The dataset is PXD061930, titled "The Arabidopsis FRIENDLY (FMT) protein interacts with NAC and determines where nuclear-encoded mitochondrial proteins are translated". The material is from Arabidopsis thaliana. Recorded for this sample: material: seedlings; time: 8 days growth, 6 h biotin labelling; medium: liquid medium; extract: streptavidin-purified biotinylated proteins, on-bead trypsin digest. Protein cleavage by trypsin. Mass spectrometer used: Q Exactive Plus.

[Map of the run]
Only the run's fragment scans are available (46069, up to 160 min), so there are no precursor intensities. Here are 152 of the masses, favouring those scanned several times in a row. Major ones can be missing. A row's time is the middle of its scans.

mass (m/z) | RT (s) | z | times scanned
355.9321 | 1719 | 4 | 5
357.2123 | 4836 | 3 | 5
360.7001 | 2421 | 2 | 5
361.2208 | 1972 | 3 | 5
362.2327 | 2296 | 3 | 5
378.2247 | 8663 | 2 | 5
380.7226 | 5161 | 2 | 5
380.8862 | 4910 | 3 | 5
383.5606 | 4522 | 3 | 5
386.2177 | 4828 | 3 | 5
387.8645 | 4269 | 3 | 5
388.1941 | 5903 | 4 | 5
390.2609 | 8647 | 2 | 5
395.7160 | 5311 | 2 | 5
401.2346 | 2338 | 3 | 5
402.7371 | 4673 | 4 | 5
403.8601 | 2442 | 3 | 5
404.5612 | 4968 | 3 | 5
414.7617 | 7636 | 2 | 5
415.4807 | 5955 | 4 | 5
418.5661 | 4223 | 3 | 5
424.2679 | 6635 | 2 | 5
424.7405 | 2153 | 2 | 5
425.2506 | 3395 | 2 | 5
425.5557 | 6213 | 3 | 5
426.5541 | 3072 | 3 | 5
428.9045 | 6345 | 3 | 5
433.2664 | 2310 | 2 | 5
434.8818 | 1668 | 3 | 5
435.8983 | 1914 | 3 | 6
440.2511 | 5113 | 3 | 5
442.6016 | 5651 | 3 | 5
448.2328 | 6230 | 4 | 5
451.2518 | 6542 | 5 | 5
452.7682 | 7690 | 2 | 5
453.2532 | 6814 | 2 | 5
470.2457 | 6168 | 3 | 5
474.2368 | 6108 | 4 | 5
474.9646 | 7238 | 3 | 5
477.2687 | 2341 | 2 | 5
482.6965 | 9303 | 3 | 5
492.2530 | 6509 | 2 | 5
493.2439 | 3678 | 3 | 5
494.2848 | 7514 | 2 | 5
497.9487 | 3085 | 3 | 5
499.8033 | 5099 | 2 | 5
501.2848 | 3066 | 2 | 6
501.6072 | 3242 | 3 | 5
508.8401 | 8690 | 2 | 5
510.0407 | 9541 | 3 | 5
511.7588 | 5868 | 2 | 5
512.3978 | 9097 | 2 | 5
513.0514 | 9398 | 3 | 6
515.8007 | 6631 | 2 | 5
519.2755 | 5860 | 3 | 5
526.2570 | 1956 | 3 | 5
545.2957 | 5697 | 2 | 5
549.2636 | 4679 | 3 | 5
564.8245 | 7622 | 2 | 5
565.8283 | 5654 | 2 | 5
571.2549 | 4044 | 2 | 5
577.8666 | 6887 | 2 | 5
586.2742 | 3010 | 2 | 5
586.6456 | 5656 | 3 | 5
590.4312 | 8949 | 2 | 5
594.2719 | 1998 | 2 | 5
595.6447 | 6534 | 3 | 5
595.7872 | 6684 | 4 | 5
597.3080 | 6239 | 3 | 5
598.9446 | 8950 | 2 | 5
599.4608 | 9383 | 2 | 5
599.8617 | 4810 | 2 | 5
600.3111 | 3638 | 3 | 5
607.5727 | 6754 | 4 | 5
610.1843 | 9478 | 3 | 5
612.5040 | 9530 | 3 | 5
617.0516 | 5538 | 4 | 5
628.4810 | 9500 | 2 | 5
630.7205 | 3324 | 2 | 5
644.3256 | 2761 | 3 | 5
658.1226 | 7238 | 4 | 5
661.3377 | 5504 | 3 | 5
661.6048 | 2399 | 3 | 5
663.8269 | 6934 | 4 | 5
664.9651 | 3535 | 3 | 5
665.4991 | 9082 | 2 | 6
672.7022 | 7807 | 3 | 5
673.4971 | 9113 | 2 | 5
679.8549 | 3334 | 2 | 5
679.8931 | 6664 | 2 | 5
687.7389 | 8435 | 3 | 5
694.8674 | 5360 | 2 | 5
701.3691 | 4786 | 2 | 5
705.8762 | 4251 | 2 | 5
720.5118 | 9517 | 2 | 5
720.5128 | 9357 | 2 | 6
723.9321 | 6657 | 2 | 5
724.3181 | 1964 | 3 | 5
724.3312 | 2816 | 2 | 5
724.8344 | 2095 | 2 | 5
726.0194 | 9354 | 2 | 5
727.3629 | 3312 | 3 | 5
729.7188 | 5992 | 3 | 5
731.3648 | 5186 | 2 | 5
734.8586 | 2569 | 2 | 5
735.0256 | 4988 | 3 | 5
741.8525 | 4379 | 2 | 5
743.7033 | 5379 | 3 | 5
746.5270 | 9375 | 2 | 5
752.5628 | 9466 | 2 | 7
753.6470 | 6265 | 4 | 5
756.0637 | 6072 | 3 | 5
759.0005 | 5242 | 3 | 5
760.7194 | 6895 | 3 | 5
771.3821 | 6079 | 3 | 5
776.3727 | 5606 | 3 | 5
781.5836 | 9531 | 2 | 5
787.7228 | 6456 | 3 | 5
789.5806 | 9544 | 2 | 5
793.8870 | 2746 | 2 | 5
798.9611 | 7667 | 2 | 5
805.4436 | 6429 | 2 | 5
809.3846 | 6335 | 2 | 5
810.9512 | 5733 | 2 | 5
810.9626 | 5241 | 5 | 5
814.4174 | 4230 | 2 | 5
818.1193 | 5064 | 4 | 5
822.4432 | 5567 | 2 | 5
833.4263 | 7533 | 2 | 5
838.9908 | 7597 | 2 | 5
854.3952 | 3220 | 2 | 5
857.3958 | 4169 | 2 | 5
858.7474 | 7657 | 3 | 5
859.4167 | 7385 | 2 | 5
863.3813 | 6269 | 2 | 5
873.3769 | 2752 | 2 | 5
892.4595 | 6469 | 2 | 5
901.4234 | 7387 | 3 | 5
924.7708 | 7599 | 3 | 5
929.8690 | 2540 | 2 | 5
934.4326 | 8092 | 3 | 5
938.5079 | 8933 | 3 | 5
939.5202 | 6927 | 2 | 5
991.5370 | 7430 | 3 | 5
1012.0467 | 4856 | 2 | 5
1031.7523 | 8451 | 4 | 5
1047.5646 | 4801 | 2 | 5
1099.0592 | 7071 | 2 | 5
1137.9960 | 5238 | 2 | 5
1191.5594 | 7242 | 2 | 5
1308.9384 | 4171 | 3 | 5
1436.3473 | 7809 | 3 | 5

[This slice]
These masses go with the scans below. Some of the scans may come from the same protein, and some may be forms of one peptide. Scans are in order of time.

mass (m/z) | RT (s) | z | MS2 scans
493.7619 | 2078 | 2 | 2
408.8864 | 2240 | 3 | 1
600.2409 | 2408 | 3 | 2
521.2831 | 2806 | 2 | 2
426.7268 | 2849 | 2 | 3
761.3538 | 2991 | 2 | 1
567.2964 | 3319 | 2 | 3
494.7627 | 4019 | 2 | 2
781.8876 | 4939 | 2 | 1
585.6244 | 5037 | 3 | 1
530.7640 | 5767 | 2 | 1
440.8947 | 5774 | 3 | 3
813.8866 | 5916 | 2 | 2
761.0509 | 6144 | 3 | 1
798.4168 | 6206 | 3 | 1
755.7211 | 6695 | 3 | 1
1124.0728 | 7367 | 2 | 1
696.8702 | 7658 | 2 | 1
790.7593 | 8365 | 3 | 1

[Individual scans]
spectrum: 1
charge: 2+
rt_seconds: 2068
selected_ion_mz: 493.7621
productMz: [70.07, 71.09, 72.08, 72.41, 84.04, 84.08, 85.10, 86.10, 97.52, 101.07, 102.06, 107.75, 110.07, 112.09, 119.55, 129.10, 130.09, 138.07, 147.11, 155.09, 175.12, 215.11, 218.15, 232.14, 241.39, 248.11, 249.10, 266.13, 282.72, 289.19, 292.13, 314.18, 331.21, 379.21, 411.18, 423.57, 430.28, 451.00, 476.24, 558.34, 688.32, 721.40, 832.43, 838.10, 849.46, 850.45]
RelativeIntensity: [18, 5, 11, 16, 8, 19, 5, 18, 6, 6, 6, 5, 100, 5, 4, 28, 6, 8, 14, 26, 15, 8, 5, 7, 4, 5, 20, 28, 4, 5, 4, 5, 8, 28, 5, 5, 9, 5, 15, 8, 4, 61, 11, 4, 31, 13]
Peptide candidates:
1. HQYQVVGR	99%
Source protein: Large ribosomal subunit protein eL20y (RPL18AB, P51418) (or a close relative)
Assigned peaks: 110.07 H immonium | 721.40 y6 | 849.46 y7 | 266.13 b2 | 249.10 b2-NH3 | 175.12 y1 | 72.08 V immonium | 832.43 y7-NH3 | 430.28 y4 | 558.34 y5 | 84.04 Q-NH3 immonium | 215.11 y2-NH3 | 331.21 y3 | 232.14 y2 | 101.07 Q immonium | 411.18 b3-H2O | 248.11 b2-H2O | 314.18 y3-NH3 | 112.09 R-NH3 immonium | 292.13 internal QY

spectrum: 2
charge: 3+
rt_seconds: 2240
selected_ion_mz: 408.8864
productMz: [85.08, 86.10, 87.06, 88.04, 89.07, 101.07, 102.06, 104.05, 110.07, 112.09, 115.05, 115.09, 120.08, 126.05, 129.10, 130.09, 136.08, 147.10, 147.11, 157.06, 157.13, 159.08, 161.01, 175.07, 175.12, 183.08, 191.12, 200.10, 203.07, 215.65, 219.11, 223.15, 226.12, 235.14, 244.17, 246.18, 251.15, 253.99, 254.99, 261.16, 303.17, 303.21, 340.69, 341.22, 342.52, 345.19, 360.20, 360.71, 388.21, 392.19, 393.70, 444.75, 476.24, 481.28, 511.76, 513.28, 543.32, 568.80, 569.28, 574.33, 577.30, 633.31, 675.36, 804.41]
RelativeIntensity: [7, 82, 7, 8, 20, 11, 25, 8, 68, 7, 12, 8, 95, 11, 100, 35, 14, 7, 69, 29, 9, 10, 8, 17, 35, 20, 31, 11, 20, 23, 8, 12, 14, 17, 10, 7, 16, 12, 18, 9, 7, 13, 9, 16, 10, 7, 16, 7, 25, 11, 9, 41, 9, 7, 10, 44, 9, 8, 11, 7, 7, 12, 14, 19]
Peptide candidates:
1. AQHLSEEVRR	99%
Source protein: Large ribosomal subunit protein uL3z (ARP1, P17094)
Assigned peaks: 86.10 L/I immonium | 110.07 H immonium | 513.28 y8++ | 444.75 y7++ | 175.12 y1 | 102.06 E immonium | 388.21 y6++ | 215.65 y3++ | 183.08 b2-NH3 | 101.07 Q immonium | 200.10 b2 | 342.52 y8+++ | 568.80 y9-NH3++ | 577.30 y9++ | 112.09 R-NH3 immonium

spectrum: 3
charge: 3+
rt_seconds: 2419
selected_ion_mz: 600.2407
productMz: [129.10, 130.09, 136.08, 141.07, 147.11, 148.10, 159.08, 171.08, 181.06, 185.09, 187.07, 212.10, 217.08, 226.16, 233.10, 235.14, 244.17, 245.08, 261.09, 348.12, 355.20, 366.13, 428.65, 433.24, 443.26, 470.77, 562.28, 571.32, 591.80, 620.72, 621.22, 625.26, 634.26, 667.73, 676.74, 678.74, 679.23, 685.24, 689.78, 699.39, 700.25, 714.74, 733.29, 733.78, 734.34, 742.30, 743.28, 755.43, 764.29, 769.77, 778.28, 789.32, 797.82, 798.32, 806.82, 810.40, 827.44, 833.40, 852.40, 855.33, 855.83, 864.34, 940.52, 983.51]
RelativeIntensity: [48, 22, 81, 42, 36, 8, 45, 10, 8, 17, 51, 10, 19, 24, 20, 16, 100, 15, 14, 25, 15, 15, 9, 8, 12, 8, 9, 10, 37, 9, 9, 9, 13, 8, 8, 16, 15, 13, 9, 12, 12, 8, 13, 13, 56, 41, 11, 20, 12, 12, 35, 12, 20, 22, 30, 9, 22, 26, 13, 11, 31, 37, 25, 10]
Peptide candidates: no confident match

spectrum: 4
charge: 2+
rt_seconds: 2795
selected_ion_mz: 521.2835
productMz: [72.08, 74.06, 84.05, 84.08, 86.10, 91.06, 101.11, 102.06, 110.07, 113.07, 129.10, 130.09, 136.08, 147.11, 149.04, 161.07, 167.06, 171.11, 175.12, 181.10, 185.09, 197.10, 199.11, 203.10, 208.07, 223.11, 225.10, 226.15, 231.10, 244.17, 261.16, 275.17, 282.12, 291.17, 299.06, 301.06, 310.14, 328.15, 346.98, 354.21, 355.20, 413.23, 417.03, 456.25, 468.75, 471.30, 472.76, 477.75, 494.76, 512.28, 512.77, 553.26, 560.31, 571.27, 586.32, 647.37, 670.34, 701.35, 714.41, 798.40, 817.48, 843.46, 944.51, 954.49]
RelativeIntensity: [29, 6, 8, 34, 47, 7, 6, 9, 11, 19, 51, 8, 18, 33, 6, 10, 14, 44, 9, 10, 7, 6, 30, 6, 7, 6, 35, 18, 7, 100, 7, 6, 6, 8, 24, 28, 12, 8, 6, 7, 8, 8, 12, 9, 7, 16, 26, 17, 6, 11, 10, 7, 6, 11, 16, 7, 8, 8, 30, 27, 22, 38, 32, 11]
Peptide candidates:
1. PTEKDVQPK	99%
Source protein: Large ribosomal subunit protein eL20y (RPL18AB, P51418)
Assigned peaks: 244.17 y2 | 129.10 y1-H2O | 171.11 a2 | 843.46 y7 | 84.08 K-NH3 immonium | 147.11 y1 | 944.51 y8 | 199.11 b2 | 714.41 y6 | 72.08 V immonium | 798.40 b7 | 472.76 y8++ | 226.15 y2-H2O | 586.32 y5 | 310.14 b3-H2O | 571.27 b5 | 181.10 b2-H2O | 512.77 precursor-NH3++ | 456.25 b4 | 102.06 E immonium | 328.15 b3 | 84.05 E-H2O immonium | 130.09 y1-NH3 | 670.34 b6 | 413.23 y7-H2O++ | 355.20 y3-NH3 | 231.10 internal TE | 553.26 b5-H2O | 354.21 y3-H2O | 101.11 K immonium | 74.06 T immonium | 203.10 internal TE-CO

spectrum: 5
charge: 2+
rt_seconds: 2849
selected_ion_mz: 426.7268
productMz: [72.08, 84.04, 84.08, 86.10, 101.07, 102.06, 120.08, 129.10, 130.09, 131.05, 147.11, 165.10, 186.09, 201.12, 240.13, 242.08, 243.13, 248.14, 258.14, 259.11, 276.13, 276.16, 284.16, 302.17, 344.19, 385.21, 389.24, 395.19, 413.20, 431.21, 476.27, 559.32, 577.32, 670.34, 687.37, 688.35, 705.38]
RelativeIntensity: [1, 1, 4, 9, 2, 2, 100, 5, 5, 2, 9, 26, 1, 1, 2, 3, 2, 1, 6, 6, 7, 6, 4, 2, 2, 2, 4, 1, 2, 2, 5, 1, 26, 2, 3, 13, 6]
Peptide candidates:
1. FQTSLEK	99%
Source protein: Large ribosomal subunit protein uL3z (ARP1, P17094)
Assigned peaks: 120.08 F immonium | 577.32 y5 | 688.35 y6-NH3 | 86.10 L/I immonium | 147.11 y1 | 276.13 b2 | 276.16 y2 | 259.11 b2-NH3 | 258.14 y2-H2O | 705.38 y6 | 129.10 y1-H2O | 476.27 y4 | 130.09 y1-NH3 | 84.08 K-NH3 immonium | 284.16 internal TSL-H2O | 389.24 y3 | 687.37 y6-H2O | 344.19 y6-H2O++ | 302.17 internal TSL | 431.21 internal TSLE | 243.13 internal LE | 102.06 E immonium | 101.07 Q immonium | 84.04 E-H2O immonium | 248.14 a2 | 201.12 internal SL

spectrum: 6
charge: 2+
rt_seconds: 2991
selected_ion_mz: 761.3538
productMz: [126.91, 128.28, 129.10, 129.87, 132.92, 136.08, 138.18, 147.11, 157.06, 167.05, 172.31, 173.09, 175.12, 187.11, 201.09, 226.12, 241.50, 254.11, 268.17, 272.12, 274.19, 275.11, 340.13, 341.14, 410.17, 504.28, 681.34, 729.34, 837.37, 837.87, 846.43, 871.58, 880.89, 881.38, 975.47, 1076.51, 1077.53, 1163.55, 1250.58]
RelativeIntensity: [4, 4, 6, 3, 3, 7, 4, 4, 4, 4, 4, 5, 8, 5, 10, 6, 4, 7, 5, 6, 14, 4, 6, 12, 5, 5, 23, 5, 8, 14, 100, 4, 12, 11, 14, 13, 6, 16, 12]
Peptide candidates:
1. EAASSTEPGTSSLER	99%
Source protein: Nucleoporin (At4g31570, F4JSP7)
Assigned peaks: 846.43 y8 | 1163.55 y11 | 975.47 y9 | 1076.51 y10 | 1250.58 y12 | 341.14 b4-H2O | 201.09 b2 | 175.12 y1 | 254.11 b3-H2O | 272.12 b3 | 173.09 a2 | 504.28 y4

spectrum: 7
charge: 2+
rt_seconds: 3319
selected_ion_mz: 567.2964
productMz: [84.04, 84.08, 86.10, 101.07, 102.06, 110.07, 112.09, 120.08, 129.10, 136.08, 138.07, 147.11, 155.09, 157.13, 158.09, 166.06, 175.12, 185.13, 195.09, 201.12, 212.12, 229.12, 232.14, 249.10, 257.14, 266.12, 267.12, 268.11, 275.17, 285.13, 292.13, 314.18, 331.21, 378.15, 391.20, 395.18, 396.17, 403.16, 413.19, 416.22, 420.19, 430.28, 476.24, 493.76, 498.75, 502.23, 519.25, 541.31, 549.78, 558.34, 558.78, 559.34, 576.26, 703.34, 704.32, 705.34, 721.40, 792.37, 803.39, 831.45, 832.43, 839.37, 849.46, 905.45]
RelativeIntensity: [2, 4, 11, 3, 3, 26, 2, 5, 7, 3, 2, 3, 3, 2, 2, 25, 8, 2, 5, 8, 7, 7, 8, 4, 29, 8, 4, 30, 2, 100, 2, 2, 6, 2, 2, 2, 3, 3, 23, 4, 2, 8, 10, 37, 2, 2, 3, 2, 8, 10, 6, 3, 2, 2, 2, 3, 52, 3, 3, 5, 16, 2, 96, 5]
Compared with scan 1, the neutral mass is about 147.07 Da heavier. Shared peaks include that scan's y1, y2, y3, y4, y6 and y7. Moved by the same mass: scan 1's b2 to 413.19 (b3 here).
Peptide candidates:
1. FHQYQVVGR	99%
Source protein: Large ribosomal subunit protein eL20y (RPL18AB, P51418) (or a close relative)
Assigned peaks: 285.13 b2 | 849.46 y7 | 721.40 y6 | 493.76 y8++ | 257.14 a2 | 110.07 H immonium | 413.19 b3 | 832.43 y7-NH3 | 266.12 internal HQ | 175.12 y1 | 232.14 y2 | 430.28 y4 | 558.78 precursor-NH3++ | 331.21 y3 | 120.08 F immonium | 267.12 b2-H2O | 101.07 Q immonium | 396.17 b3-NH3 | 803.39 b6 | 136.08 Y immonium | 395.18 b3-H2O | 420.19 internal QYQ | 292.13 internal QY | 84.04 Q-NH3 immonium | 541.31 y5-NH3 | 391.20 internal YQV | 158.09 y1-NH3 | 704.32 b5 | 314.18 y3-NH3 | 576.26 b4 | 112.09 R-NH3 immonium

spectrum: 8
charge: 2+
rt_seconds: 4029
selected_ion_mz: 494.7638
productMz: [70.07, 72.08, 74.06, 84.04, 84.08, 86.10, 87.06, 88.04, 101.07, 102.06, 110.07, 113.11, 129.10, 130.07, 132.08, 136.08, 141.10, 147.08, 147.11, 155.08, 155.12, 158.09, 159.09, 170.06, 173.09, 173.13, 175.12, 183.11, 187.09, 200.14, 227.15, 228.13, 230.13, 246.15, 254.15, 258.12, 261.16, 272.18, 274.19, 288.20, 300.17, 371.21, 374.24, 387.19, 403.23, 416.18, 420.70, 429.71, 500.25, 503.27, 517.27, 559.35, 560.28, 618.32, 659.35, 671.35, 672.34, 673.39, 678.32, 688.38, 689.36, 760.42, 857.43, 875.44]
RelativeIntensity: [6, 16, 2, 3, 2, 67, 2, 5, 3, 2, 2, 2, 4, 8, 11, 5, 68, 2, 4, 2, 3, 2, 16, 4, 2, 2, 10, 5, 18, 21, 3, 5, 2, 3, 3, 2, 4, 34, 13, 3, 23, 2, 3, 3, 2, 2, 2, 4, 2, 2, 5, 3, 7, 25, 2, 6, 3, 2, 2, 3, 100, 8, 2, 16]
Peptide candidates:
1. LWATNEVR	99%
Source protein: Large ribosomal subunit protein eL20y (RPL18AB, P51418)
Assigned peaks: 689.36 y6 | 86.10 L/I immonium | 272.18 a2 | 618.32 y5 | 300.17 b2 | 159.09 W immonium | 72.08 V immonium | 875.44 y7 | 274.19 y2 | 175.12 y1 | 671.35 y6-H2O | 517.27 y4 | 429.71 y7-NH3++ | 672.34 y6-NH3 | 84.04 E-H2O immonium | 230.13 internal WA-CO | 74.06 T immonium | 87.06 N immonium | 416.18 internal ATNE | 173.09 internal AT | 371.21 b3 | 158.09 y1-NH3 | 258.12 internal WA | 155.08 internal AT-H2O | 500.25 y4-NH3 | 102.06 E immonium | 403.23 y3 | 857.43 y7-H2O

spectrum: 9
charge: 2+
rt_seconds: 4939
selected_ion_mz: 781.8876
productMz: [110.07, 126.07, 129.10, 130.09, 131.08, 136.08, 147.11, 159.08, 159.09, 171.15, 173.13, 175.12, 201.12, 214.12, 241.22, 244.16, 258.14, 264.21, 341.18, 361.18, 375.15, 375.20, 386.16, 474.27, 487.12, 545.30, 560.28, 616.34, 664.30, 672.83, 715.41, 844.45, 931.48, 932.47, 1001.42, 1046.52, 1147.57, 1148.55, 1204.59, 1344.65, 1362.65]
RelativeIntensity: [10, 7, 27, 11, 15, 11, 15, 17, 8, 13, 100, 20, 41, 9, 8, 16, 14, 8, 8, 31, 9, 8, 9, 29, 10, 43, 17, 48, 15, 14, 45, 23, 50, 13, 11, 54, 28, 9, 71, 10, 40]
Peptide candidates:
1. SIGTGTDSEVAALGER	99%
Source protein: Nucleoporin (At4g31570, F4JSP7)
Assigned peaks: 173.13 a2 | 1204.59 y12 | 1046.52 y10 | 931.48 y9 | 616.34 y6 | 715.41 y7 | 545.30 y5 | 201.12 b2 | 1362.65 y14 | 361.18 y3 | 474.27 y4 | 1147.57 y11 | 844.45 y8 | 175.12 y1 | 159.08 internal GT | 131.08 internal GT-CO | 672.83 y14-H2O++ | 258.14 b3 | 375.15 internal TGTD | 341.18 b4-H2O

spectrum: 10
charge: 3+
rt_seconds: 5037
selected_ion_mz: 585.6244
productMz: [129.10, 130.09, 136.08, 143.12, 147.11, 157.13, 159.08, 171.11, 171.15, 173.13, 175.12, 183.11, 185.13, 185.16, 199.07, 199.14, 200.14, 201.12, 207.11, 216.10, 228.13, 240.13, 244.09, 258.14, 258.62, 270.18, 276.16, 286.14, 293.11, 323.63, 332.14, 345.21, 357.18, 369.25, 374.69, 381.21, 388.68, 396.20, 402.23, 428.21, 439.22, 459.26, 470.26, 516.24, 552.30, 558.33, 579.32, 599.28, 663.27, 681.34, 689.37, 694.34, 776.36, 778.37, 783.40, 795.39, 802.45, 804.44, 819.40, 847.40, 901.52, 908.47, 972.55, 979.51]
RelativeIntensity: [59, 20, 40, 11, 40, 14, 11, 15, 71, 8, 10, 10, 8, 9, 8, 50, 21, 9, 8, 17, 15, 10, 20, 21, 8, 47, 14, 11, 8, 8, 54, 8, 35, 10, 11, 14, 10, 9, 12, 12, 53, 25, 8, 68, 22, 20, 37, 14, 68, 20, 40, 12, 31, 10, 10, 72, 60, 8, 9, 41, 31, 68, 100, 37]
Peptide candidates:
1. KSN(deam)GQM(ox)LAINEIYEK	95%
Source protein: Large ribosomal subunit protein eL20y (RPL18AB, P51418)
Assigned peaks: 795.39 y6 | 516.24 b5 | 908.47 y7 | 663.27 b6 | 129.10 y1-H2O | 332.14 b6++ | 439.22 y3 | 847.40 b8 | 136.08 Y immonium | 147.11 y1 | 979.51 y8 | 357.18 internal INE | 776.36 b7 | 552.30 y4 | 258.14 y2-H2O | 200.14 internal IN-CO | 130.09 y1-NH3 | 244.09 internal NE | 681.34 y5 | 216.10 internal NE-CO | 228.13 internal IN | 276.16 y2 | 157.13 internal LA-CO | 599.28 b6-CH4SO | 428.21 internal AINE | 783.40 b8-CH4SO | 388.68 b7++ | 778.37 y6-NH3 | 258.62 b5++ | 470.26 internal INEI | 323.63 b6-NH3++ | 185.13 internal LA | 293.11 internal YE

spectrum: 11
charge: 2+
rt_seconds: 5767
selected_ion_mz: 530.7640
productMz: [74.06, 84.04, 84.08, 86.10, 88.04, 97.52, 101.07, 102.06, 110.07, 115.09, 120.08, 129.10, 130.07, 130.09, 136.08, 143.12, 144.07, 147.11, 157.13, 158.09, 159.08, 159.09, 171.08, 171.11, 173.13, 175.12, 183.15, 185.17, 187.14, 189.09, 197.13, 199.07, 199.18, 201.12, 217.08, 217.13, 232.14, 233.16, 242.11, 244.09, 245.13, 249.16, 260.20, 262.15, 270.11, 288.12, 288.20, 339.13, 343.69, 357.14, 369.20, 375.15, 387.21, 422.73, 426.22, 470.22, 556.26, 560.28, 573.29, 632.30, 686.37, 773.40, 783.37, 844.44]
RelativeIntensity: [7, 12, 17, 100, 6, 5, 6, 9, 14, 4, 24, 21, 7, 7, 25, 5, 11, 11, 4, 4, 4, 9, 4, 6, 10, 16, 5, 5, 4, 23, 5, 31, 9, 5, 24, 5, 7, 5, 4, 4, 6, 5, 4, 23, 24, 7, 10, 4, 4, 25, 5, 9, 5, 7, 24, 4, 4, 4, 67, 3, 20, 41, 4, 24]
Peptide candidates:
1. DTASIFGHGR	99%
Source protein: Large ribosomal subunit protein uL3z (ARP1, P17094)
Assigned peaks: 86.10 L/I immonium | 573.29 y5 | 773.40 y7 | 199.07 b2-H2O | 357.14 b4-H2O | 217.08 b2 | 120.08 F immonium | 270.11 b3-H2O | 844.44 y8 | 426.22 y4 | 189.09 a2 | 686.37 y6 | 175.12 y1 | 110.07 H immonium | 173.13 internal SI-CO | 375.15 b4 | 74.06 T immonium | 232.14 y2 | 422.73 y8++ | 288.12 b3 | 88.04 a1 | 369.20 y3 | 201.12 internal SI | 387.21 y7++ | 158.09 y1-NH3 | 556.26 y5-NH3 | 159.08 internal AS | 470.22 b5-H2O | 343.69 y6++

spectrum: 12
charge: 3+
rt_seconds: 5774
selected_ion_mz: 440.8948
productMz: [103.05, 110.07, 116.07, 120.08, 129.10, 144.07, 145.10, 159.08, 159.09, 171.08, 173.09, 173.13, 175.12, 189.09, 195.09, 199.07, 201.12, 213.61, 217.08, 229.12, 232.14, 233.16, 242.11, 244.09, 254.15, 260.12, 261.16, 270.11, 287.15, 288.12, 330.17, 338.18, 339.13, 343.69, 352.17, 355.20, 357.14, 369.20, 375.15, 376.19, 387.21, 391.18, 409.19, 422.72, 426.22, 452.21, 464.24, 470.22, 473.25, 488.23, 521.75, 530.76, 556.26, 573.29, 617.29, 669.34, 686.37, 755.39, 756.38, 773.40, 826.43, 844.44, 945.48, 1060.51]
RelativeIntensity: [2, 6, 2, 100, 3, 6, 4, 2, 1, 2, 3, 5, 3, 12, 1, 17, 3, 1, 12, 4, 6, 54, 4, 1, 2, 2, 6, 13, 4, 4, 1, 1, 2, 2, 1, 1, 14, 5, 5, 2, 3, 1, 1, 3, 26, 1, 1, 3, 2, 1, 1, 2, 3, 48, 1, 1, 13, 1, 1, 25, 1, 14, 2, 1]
Against scan 11, this peptide measures about 260.15 Da heavier. Shared peaks include that scan's y4, y5, y6, y6++, y7, y7++, y8 and y8++.
Peptide candidates:
1. FIDTASIFGHGR	99%
Source protein: Large ribosomal subunit protein uL3z (ARP1, P17094)
Assigned peaks: 120.08 F immonium | 233.16 a2 | 573.29 y5 | 426.22 y4 | 773.40 y7 | 199.07 internal DT-H2O | 844.44 y8 | 270.11 internal DTA-H2O | 686.37 y6 | 189.09 internal DT-CO | 217.08 internal DT | 261.16 b2 | 110.07 H immonium | 232.14 y2 | 375.15 internal DTAS | 173.13 internal SI-CO | 369.20 y3 | 288.12 internal DTA | 287.15 y5++ | 242.11 internal TAS-H2O | 229.12 internal ID | 145.10 internal TA-CO | 175.12 y1 | 201.12 internal SI | 387.21 y7++ | 173.09 internal TA | 422.72 y8++ | 556.26 y5-NH3 | 530.76 y10++ | 159.08 internal AS | 945.48 y9 | 343.69 y6++ | 260.12 internal TAS | 473.25 y9++ | 195.09 internal GH | 330.17 internal IDT | 409.19 y4-NH3 | 1060.51 y10 | 352.17 y3-NH3 | 756.38 y7-NH3 | 213.61 y4++ | 755.39 y7-H2O | 617.29 b6-H2O | 826.43 y8-H2O | 669.34 y6-NH3 | 464.24 y9-H2O++ | 521.75 y10-H2O++

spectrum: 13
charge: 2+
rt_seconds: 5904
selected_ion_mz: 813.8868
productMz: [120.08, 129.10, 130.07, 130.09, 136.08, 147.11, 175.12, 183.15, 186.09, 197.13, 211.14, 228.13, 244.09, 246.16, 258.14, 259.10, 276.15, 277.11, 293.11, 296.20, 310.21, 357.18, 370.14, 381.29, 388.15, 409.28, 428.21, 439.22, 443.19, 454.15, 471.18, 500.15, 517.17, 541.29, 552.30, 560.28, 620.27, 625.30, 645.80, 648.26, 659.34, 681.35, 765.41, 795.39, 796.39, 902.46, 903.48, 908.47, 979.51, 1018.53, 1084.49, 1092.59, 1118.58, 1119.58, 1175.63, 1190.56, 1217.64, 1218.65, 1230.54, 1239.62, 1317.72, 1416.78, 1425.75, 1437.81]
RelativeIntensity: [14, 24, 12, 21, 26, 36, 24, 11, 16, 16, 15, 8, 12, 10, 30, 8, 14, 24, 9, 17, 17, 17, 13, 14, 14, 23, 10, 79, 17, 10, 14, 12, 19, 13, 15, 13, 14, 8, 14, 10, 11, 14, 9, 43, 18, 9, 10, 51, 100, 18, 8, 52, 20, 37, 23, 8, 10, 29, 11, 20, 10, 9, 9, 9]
Relative to scan 10, this peptide measures about 128.09 Da lighter. The peaks in common include scan 10's y1, y2, y3, y4, y5, y6, y7 and y8. Moved by the same mass: scan 10's b5 to 388.15 (b4 here), b7 to 648.26 (b6 here).
Peptide candidates:
1. SN(deam)GQM(ox)LAINEIYEK	90%
2. SNGQ(deam)M(ox)LAINEIYEK	5%
Positional isomers that this scan does not fully resolve.
Source protein: Large ribosomal subunit protein eL20y (RPL18AB, P51418)
Assigned peaks (best match): 979.51 y8 | 439.22 y3 | 1092.59 y9 | 908.47 y7 | 795.39 y6 | 147.11 y1 | 258.14 y2-H2O | 136.08 Y immonium | 129.10 y1-H2O | 1175.63 y10-CH4SO | 130.09 y1-NH3 | 1239.62 y10 | 517.17 b5-H2O | 357.18 internal INE | 186.09 internal GQ | 552.30 y4 | 471.18 b5-CH4SO | 388.15 b4 | 276.15 y2 | 620.27 a6 | 681.35 y5 | 370.14 b4-H2O | 244.09 internal NE | 428.21 internal AINE | 648.26 b6 | 293.11 internal YE | 228.13 internal IN

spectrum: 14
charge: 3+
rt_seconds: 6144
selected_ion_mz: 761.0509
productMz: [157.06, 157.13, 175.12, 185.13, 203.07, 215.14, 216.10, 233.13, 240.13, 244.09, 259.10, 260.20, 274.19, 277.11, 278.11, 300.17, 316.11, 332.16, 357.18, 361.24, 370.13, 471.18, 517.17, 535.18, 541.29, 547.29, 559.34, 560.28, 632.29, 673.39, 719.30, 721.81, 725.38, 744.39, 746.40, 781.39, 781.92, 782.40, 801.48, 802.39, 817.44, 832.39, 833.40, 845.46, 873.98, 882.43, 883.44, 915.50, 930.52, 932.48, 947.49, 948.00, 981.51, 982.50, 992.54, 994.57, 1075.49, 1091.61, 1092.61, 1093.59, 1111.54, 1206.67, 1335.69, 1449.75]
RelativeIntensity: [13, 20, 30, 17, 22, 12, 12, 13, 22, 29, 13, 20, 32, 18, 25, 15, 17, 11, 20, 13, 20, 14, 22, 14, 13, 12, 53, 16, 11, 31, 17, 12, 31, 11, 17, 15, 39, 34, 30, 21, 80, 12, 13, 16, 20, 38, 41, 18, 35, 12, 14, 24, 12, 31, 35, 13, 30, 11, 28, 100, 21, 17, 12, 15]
Compared with scan 13, the neutral mass is about 654.37 Da heavier. Moved by the same mass: scan 13's y1 to 801.48 (y7 here), y2 to 930.52 (y8 here), y3 to 1093.59 (y9 here), y4 to 1206.67 (y10 here), y6 to 1449.75 (y12 here).
Peptide candidates:
1. SN(deam)GQM(ox)LAINEIYEKNPTTIK	98%
Source protein: Large ribosomal subunit protein eL20y (RPL18AB, P51418)
Assigned peaks: 1093.59 y9 | 817.44 y14++ | 559.34 y5 | 883.44 b9-CH4SO M+1 | 781.92 y13++ | 882.43 b9-CH4SO | 930.52 y8 | 725.38 y12++ | 673.39 y6 | 801.48 y7 | 244.09 internal NE | 948.00 y16++ M+1 | 517.17 b5-H2O | 203.07 b2 | 873.98 y15++ | 357.18 internal INE | 370.13 b4-H2O | 260.20 y2 | 157.13 internal LA-CO | 915.50 y16-CH4SO++ | 1206.67 y10 | 719.30 b7 | 185.13 internal LA | 1449.75 y12 | 947.49 y16++ | 535.18 b5 | 471.18 b5-CH4SO | 833.40 b8 M+1 | 361.24 y3 | 215.14 internal TI | 832.39 b8 | 1335.69 y11 | 547.29 y9++ | 216.10 internal NE-CO | 332.16 internal M(ox)LA

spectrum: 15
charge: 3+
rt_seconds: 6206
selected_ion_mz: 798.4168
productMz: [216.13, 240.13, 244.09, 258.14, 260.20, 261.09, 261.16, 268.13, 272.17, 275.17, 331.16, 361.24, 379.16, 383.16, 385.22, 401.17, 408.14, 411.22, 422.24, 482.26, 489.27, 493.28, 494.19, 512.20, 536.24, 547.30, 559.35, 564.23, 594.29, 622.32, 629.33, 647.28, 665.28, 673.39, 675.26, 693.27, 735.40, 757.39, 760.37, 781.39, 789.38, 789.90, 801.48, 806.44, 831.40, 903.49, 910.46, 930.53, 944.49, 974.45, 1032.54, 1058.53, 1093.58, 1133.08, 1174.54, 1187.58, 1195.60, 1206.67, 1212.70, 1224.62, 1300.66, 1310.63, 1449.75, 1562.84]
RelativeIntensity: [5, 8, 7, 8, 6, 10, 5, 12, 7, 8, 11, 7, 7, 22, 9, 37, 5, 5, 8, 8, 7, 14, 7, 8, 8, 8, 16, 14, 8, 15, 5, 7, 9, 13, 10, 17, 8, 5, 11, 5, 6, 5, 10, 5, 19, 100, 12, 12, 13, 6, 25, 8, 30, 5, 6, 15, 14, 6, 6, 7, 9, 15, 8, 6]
Against scan 14, this peptide measures about 112.10 Da heavier. Shared peaks include scan 14's y5, y6, y7, y8, y9, y9++, y10 and y12. Moved by the same mass: scan 14's b5 to 647.28 (b6 here), b7 to 831.40 (b8 here), b8 to 944.49 (b9 here).
Peptide candidates:
1. KSN(deam)GQMLAINEIYEKNPTTIK	95%
Source protein: Large ribosomal subunit protein eL20y (RPL18AB, P51418)
Assigned peaks: 1093.58 y9 | 831.40 b8 | 559.35 y5 | 1187.58 b11 | 673.39 y6 | 944.49 b9 | 930.53 y8 | 760.37 b7 | 331.16 b3 | 801.48 y7 | 1300.66 b12 | 1058.53 b10 | 594.29 b11++ | 547.30 y9++ | 1449.75 y12 | 361.24 y3 | 647.28 b6 | 260.20 y2 | 1206.67 y10 | 1562.84 y13 | 1133.08 y20++ | 216.13 b2

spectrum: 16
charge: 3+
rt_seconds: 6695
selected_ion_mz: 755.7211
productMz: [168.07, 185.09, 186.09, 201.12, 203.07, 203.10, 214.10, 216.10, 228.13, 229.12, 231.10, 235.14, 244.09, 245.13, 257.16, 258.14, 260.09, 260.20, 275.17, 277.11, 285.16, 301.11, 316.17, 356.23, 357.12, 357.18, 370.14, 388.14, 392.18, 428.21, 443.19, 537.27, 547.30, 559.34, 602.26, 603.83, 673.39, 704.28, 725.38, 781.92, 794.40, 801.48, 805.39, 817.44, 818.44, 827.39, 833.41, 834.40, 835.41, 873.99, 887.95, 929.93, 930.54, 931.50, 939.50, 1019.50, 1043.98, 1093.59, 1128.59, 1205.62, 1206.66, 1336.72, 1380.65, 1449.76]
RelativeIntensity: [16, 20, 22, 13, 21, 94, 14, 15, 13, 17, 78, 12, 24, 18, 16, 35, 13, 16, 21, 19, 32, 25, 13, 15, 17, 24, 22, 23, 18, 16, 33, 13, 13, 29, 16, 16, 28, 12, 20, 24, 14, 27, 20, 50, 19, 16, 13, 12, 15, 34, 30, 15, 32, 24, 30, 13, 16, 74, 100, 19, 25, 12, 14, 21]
Compared with scan 14, the neutral mass is about 15.99 Da lighter. Recurring here: scan 14's y9, y9++, y10, y12, y12++, y13++, y14++ and y15++. Shifted by that mass, divided by the ion's charge: that scan's y16++ to 939.50.
Peptide candidates:
1. SN(deam)GQMLAINEIYEKNPTTIK	98%
Source protein: Large ribosomal subunit protein eL20y (RPL18AB, P51418)
Assigned peaks: 1093.59 y9 | 817.44 y14++ | 873.99 y15++ | 939.50 y16++ | 559.34 y5 | 673.39 y6 | 801.48 y7 | 301.11 internal N(deam)GQ | 1206.66 y10 | 357.18 internal INE | 781.92 y13++ | 388.14 b4 | 370.14 b4-H2O | 203.07 b2 | 1449.76 y12 | 725.38 y12++ | 603.83 y10++ | 260.20 y2 | 428.21 internal AINE | 316.17 internal MLA | 260.09 b3 | 547.30 y9++

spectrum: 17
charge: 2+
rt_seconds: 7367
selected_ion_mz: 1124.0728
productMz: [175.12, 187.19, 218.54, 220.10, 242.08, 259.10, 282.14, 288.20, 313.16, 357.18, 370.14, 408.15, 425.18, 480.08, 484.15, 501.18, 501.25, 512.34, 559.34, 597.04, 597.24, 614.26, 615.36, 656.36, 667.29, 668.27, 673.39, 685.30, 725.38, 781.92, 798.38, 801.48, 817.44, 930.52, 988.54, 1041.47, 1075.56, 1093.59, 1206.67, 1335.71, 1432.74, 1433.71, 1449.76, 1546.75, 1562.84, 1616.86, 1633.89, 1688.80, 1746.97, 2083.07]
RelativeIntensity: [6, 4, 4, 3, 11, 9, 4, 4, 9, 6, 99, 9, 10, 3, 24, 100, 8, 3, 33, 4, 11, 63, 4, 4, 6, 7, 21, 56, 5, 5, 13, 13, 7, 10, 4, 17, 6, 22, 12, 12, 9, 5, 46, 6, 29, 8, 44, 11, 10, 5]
Peptide candidates:
1. SN(-nh3)GQMLAINEIYEKNPTTIK	45%
2. SNGQ(-nh3)MLAINEIYEKNPTTIK	30%
Positional isomers that this scan does not fully resolve.
Source protein: Large ribosomal subunit protein eL20y (RPL18AB, P51418), if the peptide is right
Assigned peaks (best match): 501.18 b5 | 370.14 b4 | 614.26 b6 | 685.30 b7 | 1449.76 y12 | 1633.89 y14 | 559.34 y5 | 1562.84 y13 | 484.15 b5-NH3 | 1093.59 y9 | 673.39 y6 | 1041.47 b10 | 801.48 y7 | 798.38 b8 | 1335.71 y11 | 1206.67 y10 | 597.24 b6-NH3 | 1688.80 b15 | 242.08 b3 | 930.52 y8 | 1746.97 y15 | 1432.74 y12-NH3 | 1616.86 y14-NH3 | 668.27 b7-NH3 | 817.44 y14++ | 667.29 b7-H2O | 357.18 internal INE | 725.38 y12++ | 781.92 y13++ | 656.36 y6-NH3

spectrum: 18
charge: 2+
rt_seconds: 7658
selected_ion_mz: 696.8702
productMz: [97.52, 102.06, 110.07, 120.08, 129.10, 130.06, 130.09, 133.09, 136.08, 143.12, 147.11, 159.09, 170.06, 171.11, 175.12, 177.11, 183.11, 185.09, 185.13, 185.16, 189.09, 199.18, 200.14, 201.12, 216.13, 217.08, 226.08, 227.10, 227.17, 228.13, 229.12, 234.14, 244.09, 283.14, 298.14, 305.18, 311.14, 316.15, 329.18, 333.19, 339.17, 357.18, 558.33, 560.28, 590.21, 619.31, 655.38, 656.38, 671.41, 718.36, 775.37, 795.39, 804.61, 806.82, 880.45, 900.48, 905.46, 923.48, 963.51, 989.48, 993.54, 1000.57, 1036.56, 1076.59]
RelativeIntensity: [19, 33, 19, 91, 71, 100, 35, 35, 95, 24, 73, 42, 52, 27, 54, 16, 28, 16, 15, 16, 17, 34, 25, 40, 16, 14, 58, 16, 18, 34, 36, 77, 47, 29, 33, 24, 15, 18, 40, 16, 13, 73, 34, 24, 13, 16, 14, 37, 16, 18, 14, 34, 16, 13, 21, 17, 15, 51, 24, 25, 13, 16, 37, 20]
Peptide candidates:
1. (ac)-SNLLKDFEVASK	99%
Source protein: Putative calcium-transporting ATPase 11, plasma membrane-type (ACA11, Q9M2L4)
Assigned peaks: 120.08 F immonium | 234.14 y2 | 147.11 y1 | 357.18 b3 | 129.10 y1-H2O | 226.08 b2-H2O | 923.48 y8 | 244.09 b2 | 329.18 a3 | 1036.56 y9 | 130.09 y1-NH3 | 795.39 y7 | 102.06 a1 | 989.48 b8 | 305.18 y3 | 216.13 y2-H2O | 905.46 y8-H2O | 339.17 b3-H2O

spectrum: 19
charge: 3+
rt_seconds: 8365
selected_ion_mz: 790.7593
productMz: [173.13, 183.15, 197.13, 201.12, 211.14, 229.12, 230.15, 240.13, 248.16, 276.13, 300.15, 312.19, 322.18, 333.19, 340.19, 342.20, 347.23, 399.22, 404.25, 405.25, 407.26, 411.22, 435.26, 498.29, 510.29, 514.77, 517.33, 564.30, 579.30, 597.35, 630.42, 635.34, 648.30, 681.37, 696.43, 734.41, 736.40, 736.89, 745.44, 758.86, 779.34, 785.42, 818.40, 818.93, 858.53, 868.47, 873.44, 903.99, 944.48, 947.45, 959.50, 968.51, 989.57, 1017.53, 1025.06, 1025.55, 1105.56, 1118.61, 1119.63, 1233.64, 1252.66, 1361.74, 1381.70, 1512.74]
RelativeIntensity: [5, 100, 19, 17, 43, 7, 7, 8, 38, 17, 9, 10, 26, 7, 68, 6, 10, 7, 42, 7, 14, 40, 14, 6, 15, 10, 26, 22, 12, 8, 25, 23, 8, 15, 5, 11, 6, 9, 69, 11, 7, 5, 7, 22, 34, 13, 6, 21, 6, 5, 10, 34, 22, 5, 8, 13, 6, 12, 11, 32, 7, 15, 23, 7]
Peptide candidates:
1. (pyro)-QIPIEAVFQKDEMIDIIGVTK	99%
Source protein: Large ribosomal subunit protein uL3z (ARP1, P17094)
Assigned peaks: 183.15 internal IP-CO | 745.44 y7 | 340.19 internal PIE | 211.14 internal IP | 404.25 y4 | 411.22 internal PIEA | 248.16 y2 | 968.51 y17++ | 858.53 y8 | 1233.64 y11 | 517.33 y5 | 322.18 b3 | 630.42 y6 | 635.34 b6 | 1381.70 b12 | 564.30 b5 | 818.93 y14++ | 989.57 y9 | 903.99 y16++ | 197.13 a2 | 276.13 internal FQ | 201.12 internal VT | 681.37 y12++ | 510.29 internal PIEAV | 1361.74 y12 | 435.26 b4 | 407.26 a4 | 868.47 y15++ | 1025.55 y18++ M+1 | 1118.61 y10 | 734.41 b7 | 959.50 y17-H2O++ | 347.23 y3 | 300.15 internal EAV | 736.89 y13-NH3++ | 1025.06 y18++ | 1512.74 b13 | 230.15 y2-H2O | 399.22 internal DIIG | 229.12 internal ID | 1252.66 b11 | 342.20 internal IDI | 736.40 y13-H2O++ | 173.13 internal VT-CO

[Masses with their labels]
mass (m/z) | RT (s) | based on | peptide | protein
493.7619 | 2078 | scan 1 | HQYQVVGR | RPL18AB (or a close relative)
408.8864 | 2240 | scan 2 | AQHLSEEVRR | ARP1
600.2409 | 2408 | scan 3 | unassigned | -
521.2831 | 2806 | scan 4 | PTEKDVQPK | RPL18AB
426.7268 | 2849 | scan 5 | FQTSLEK | ARP1
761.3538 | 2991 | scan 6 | EAASSTEPGTSSLER | Nucleoporin (F4JSP7)
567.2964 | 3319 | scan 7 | FHQYQVVGR | RPL18AB (or a close relative)
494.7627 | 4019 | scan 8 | LWATNEVR | RPL18AB
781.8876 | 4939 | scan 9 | SIGTGTDSEVAALGER | Nucleoporin (F4JSP7)
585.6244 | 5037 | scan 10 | KSN(deam)GQM(ox)LAINEIYEK | RPL18AB
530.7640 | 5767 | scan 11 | DTASIFGHGR | ARP1
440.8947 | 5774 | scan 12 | FIDTASIFGHGR | ARP1
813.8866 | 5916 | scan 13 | SN(deam)GQM(ox)LAINEIYEK (site uncertain) | RPL18AB
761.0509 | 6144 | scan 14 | SN(deam)GQM(ox)LAINEIYEKNPTTIK | RPL18AB
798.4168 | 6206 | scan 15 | KSN(deam)GQMLAINEIYEKNPTTIK | RPL18AB
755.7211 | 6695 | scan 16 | SN(deam)GQMLAINEIYEKNPTTIK | RPL18AB
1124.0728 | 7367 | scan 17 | SN(-nh3)GQMLAINEIYEKNPTTIK (only a guess) | RPL18AB, if the peptide is right
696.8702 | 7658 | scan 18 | (ac)-SNLLKDFEVASK | ACA11
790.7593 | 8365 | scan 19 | (pyro)-QIPIEAVFQKDEMIDIIGVTK | ARP1

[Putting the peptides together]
- Scans 1, 4, 7, 8, 10, 13, 14, 15 and 16: 8 peptides of Large ribosomal subunit protein eL20y (RPL18AB, P51418). These scans cover residues 6-14, 17-25, 31-38 and 55-75 of its 178 residues. 2 of the peptides could also come from a close relative. Scan 17 may belong here too.
- Scans 2, 5, 11, 12 and 19: 5 peptides of Large ribosomal subunit protein uL3z (ARP1, P17094). These scans cover residues 107-116, 205-225 and 362-380 of its 389 residues.
- Scans 6 and 9: 2 peptides of Nucleoporin (At4g31570, F4JSP7). These scans cover residues 415-429 and 2209-2224 of its 2730 residues.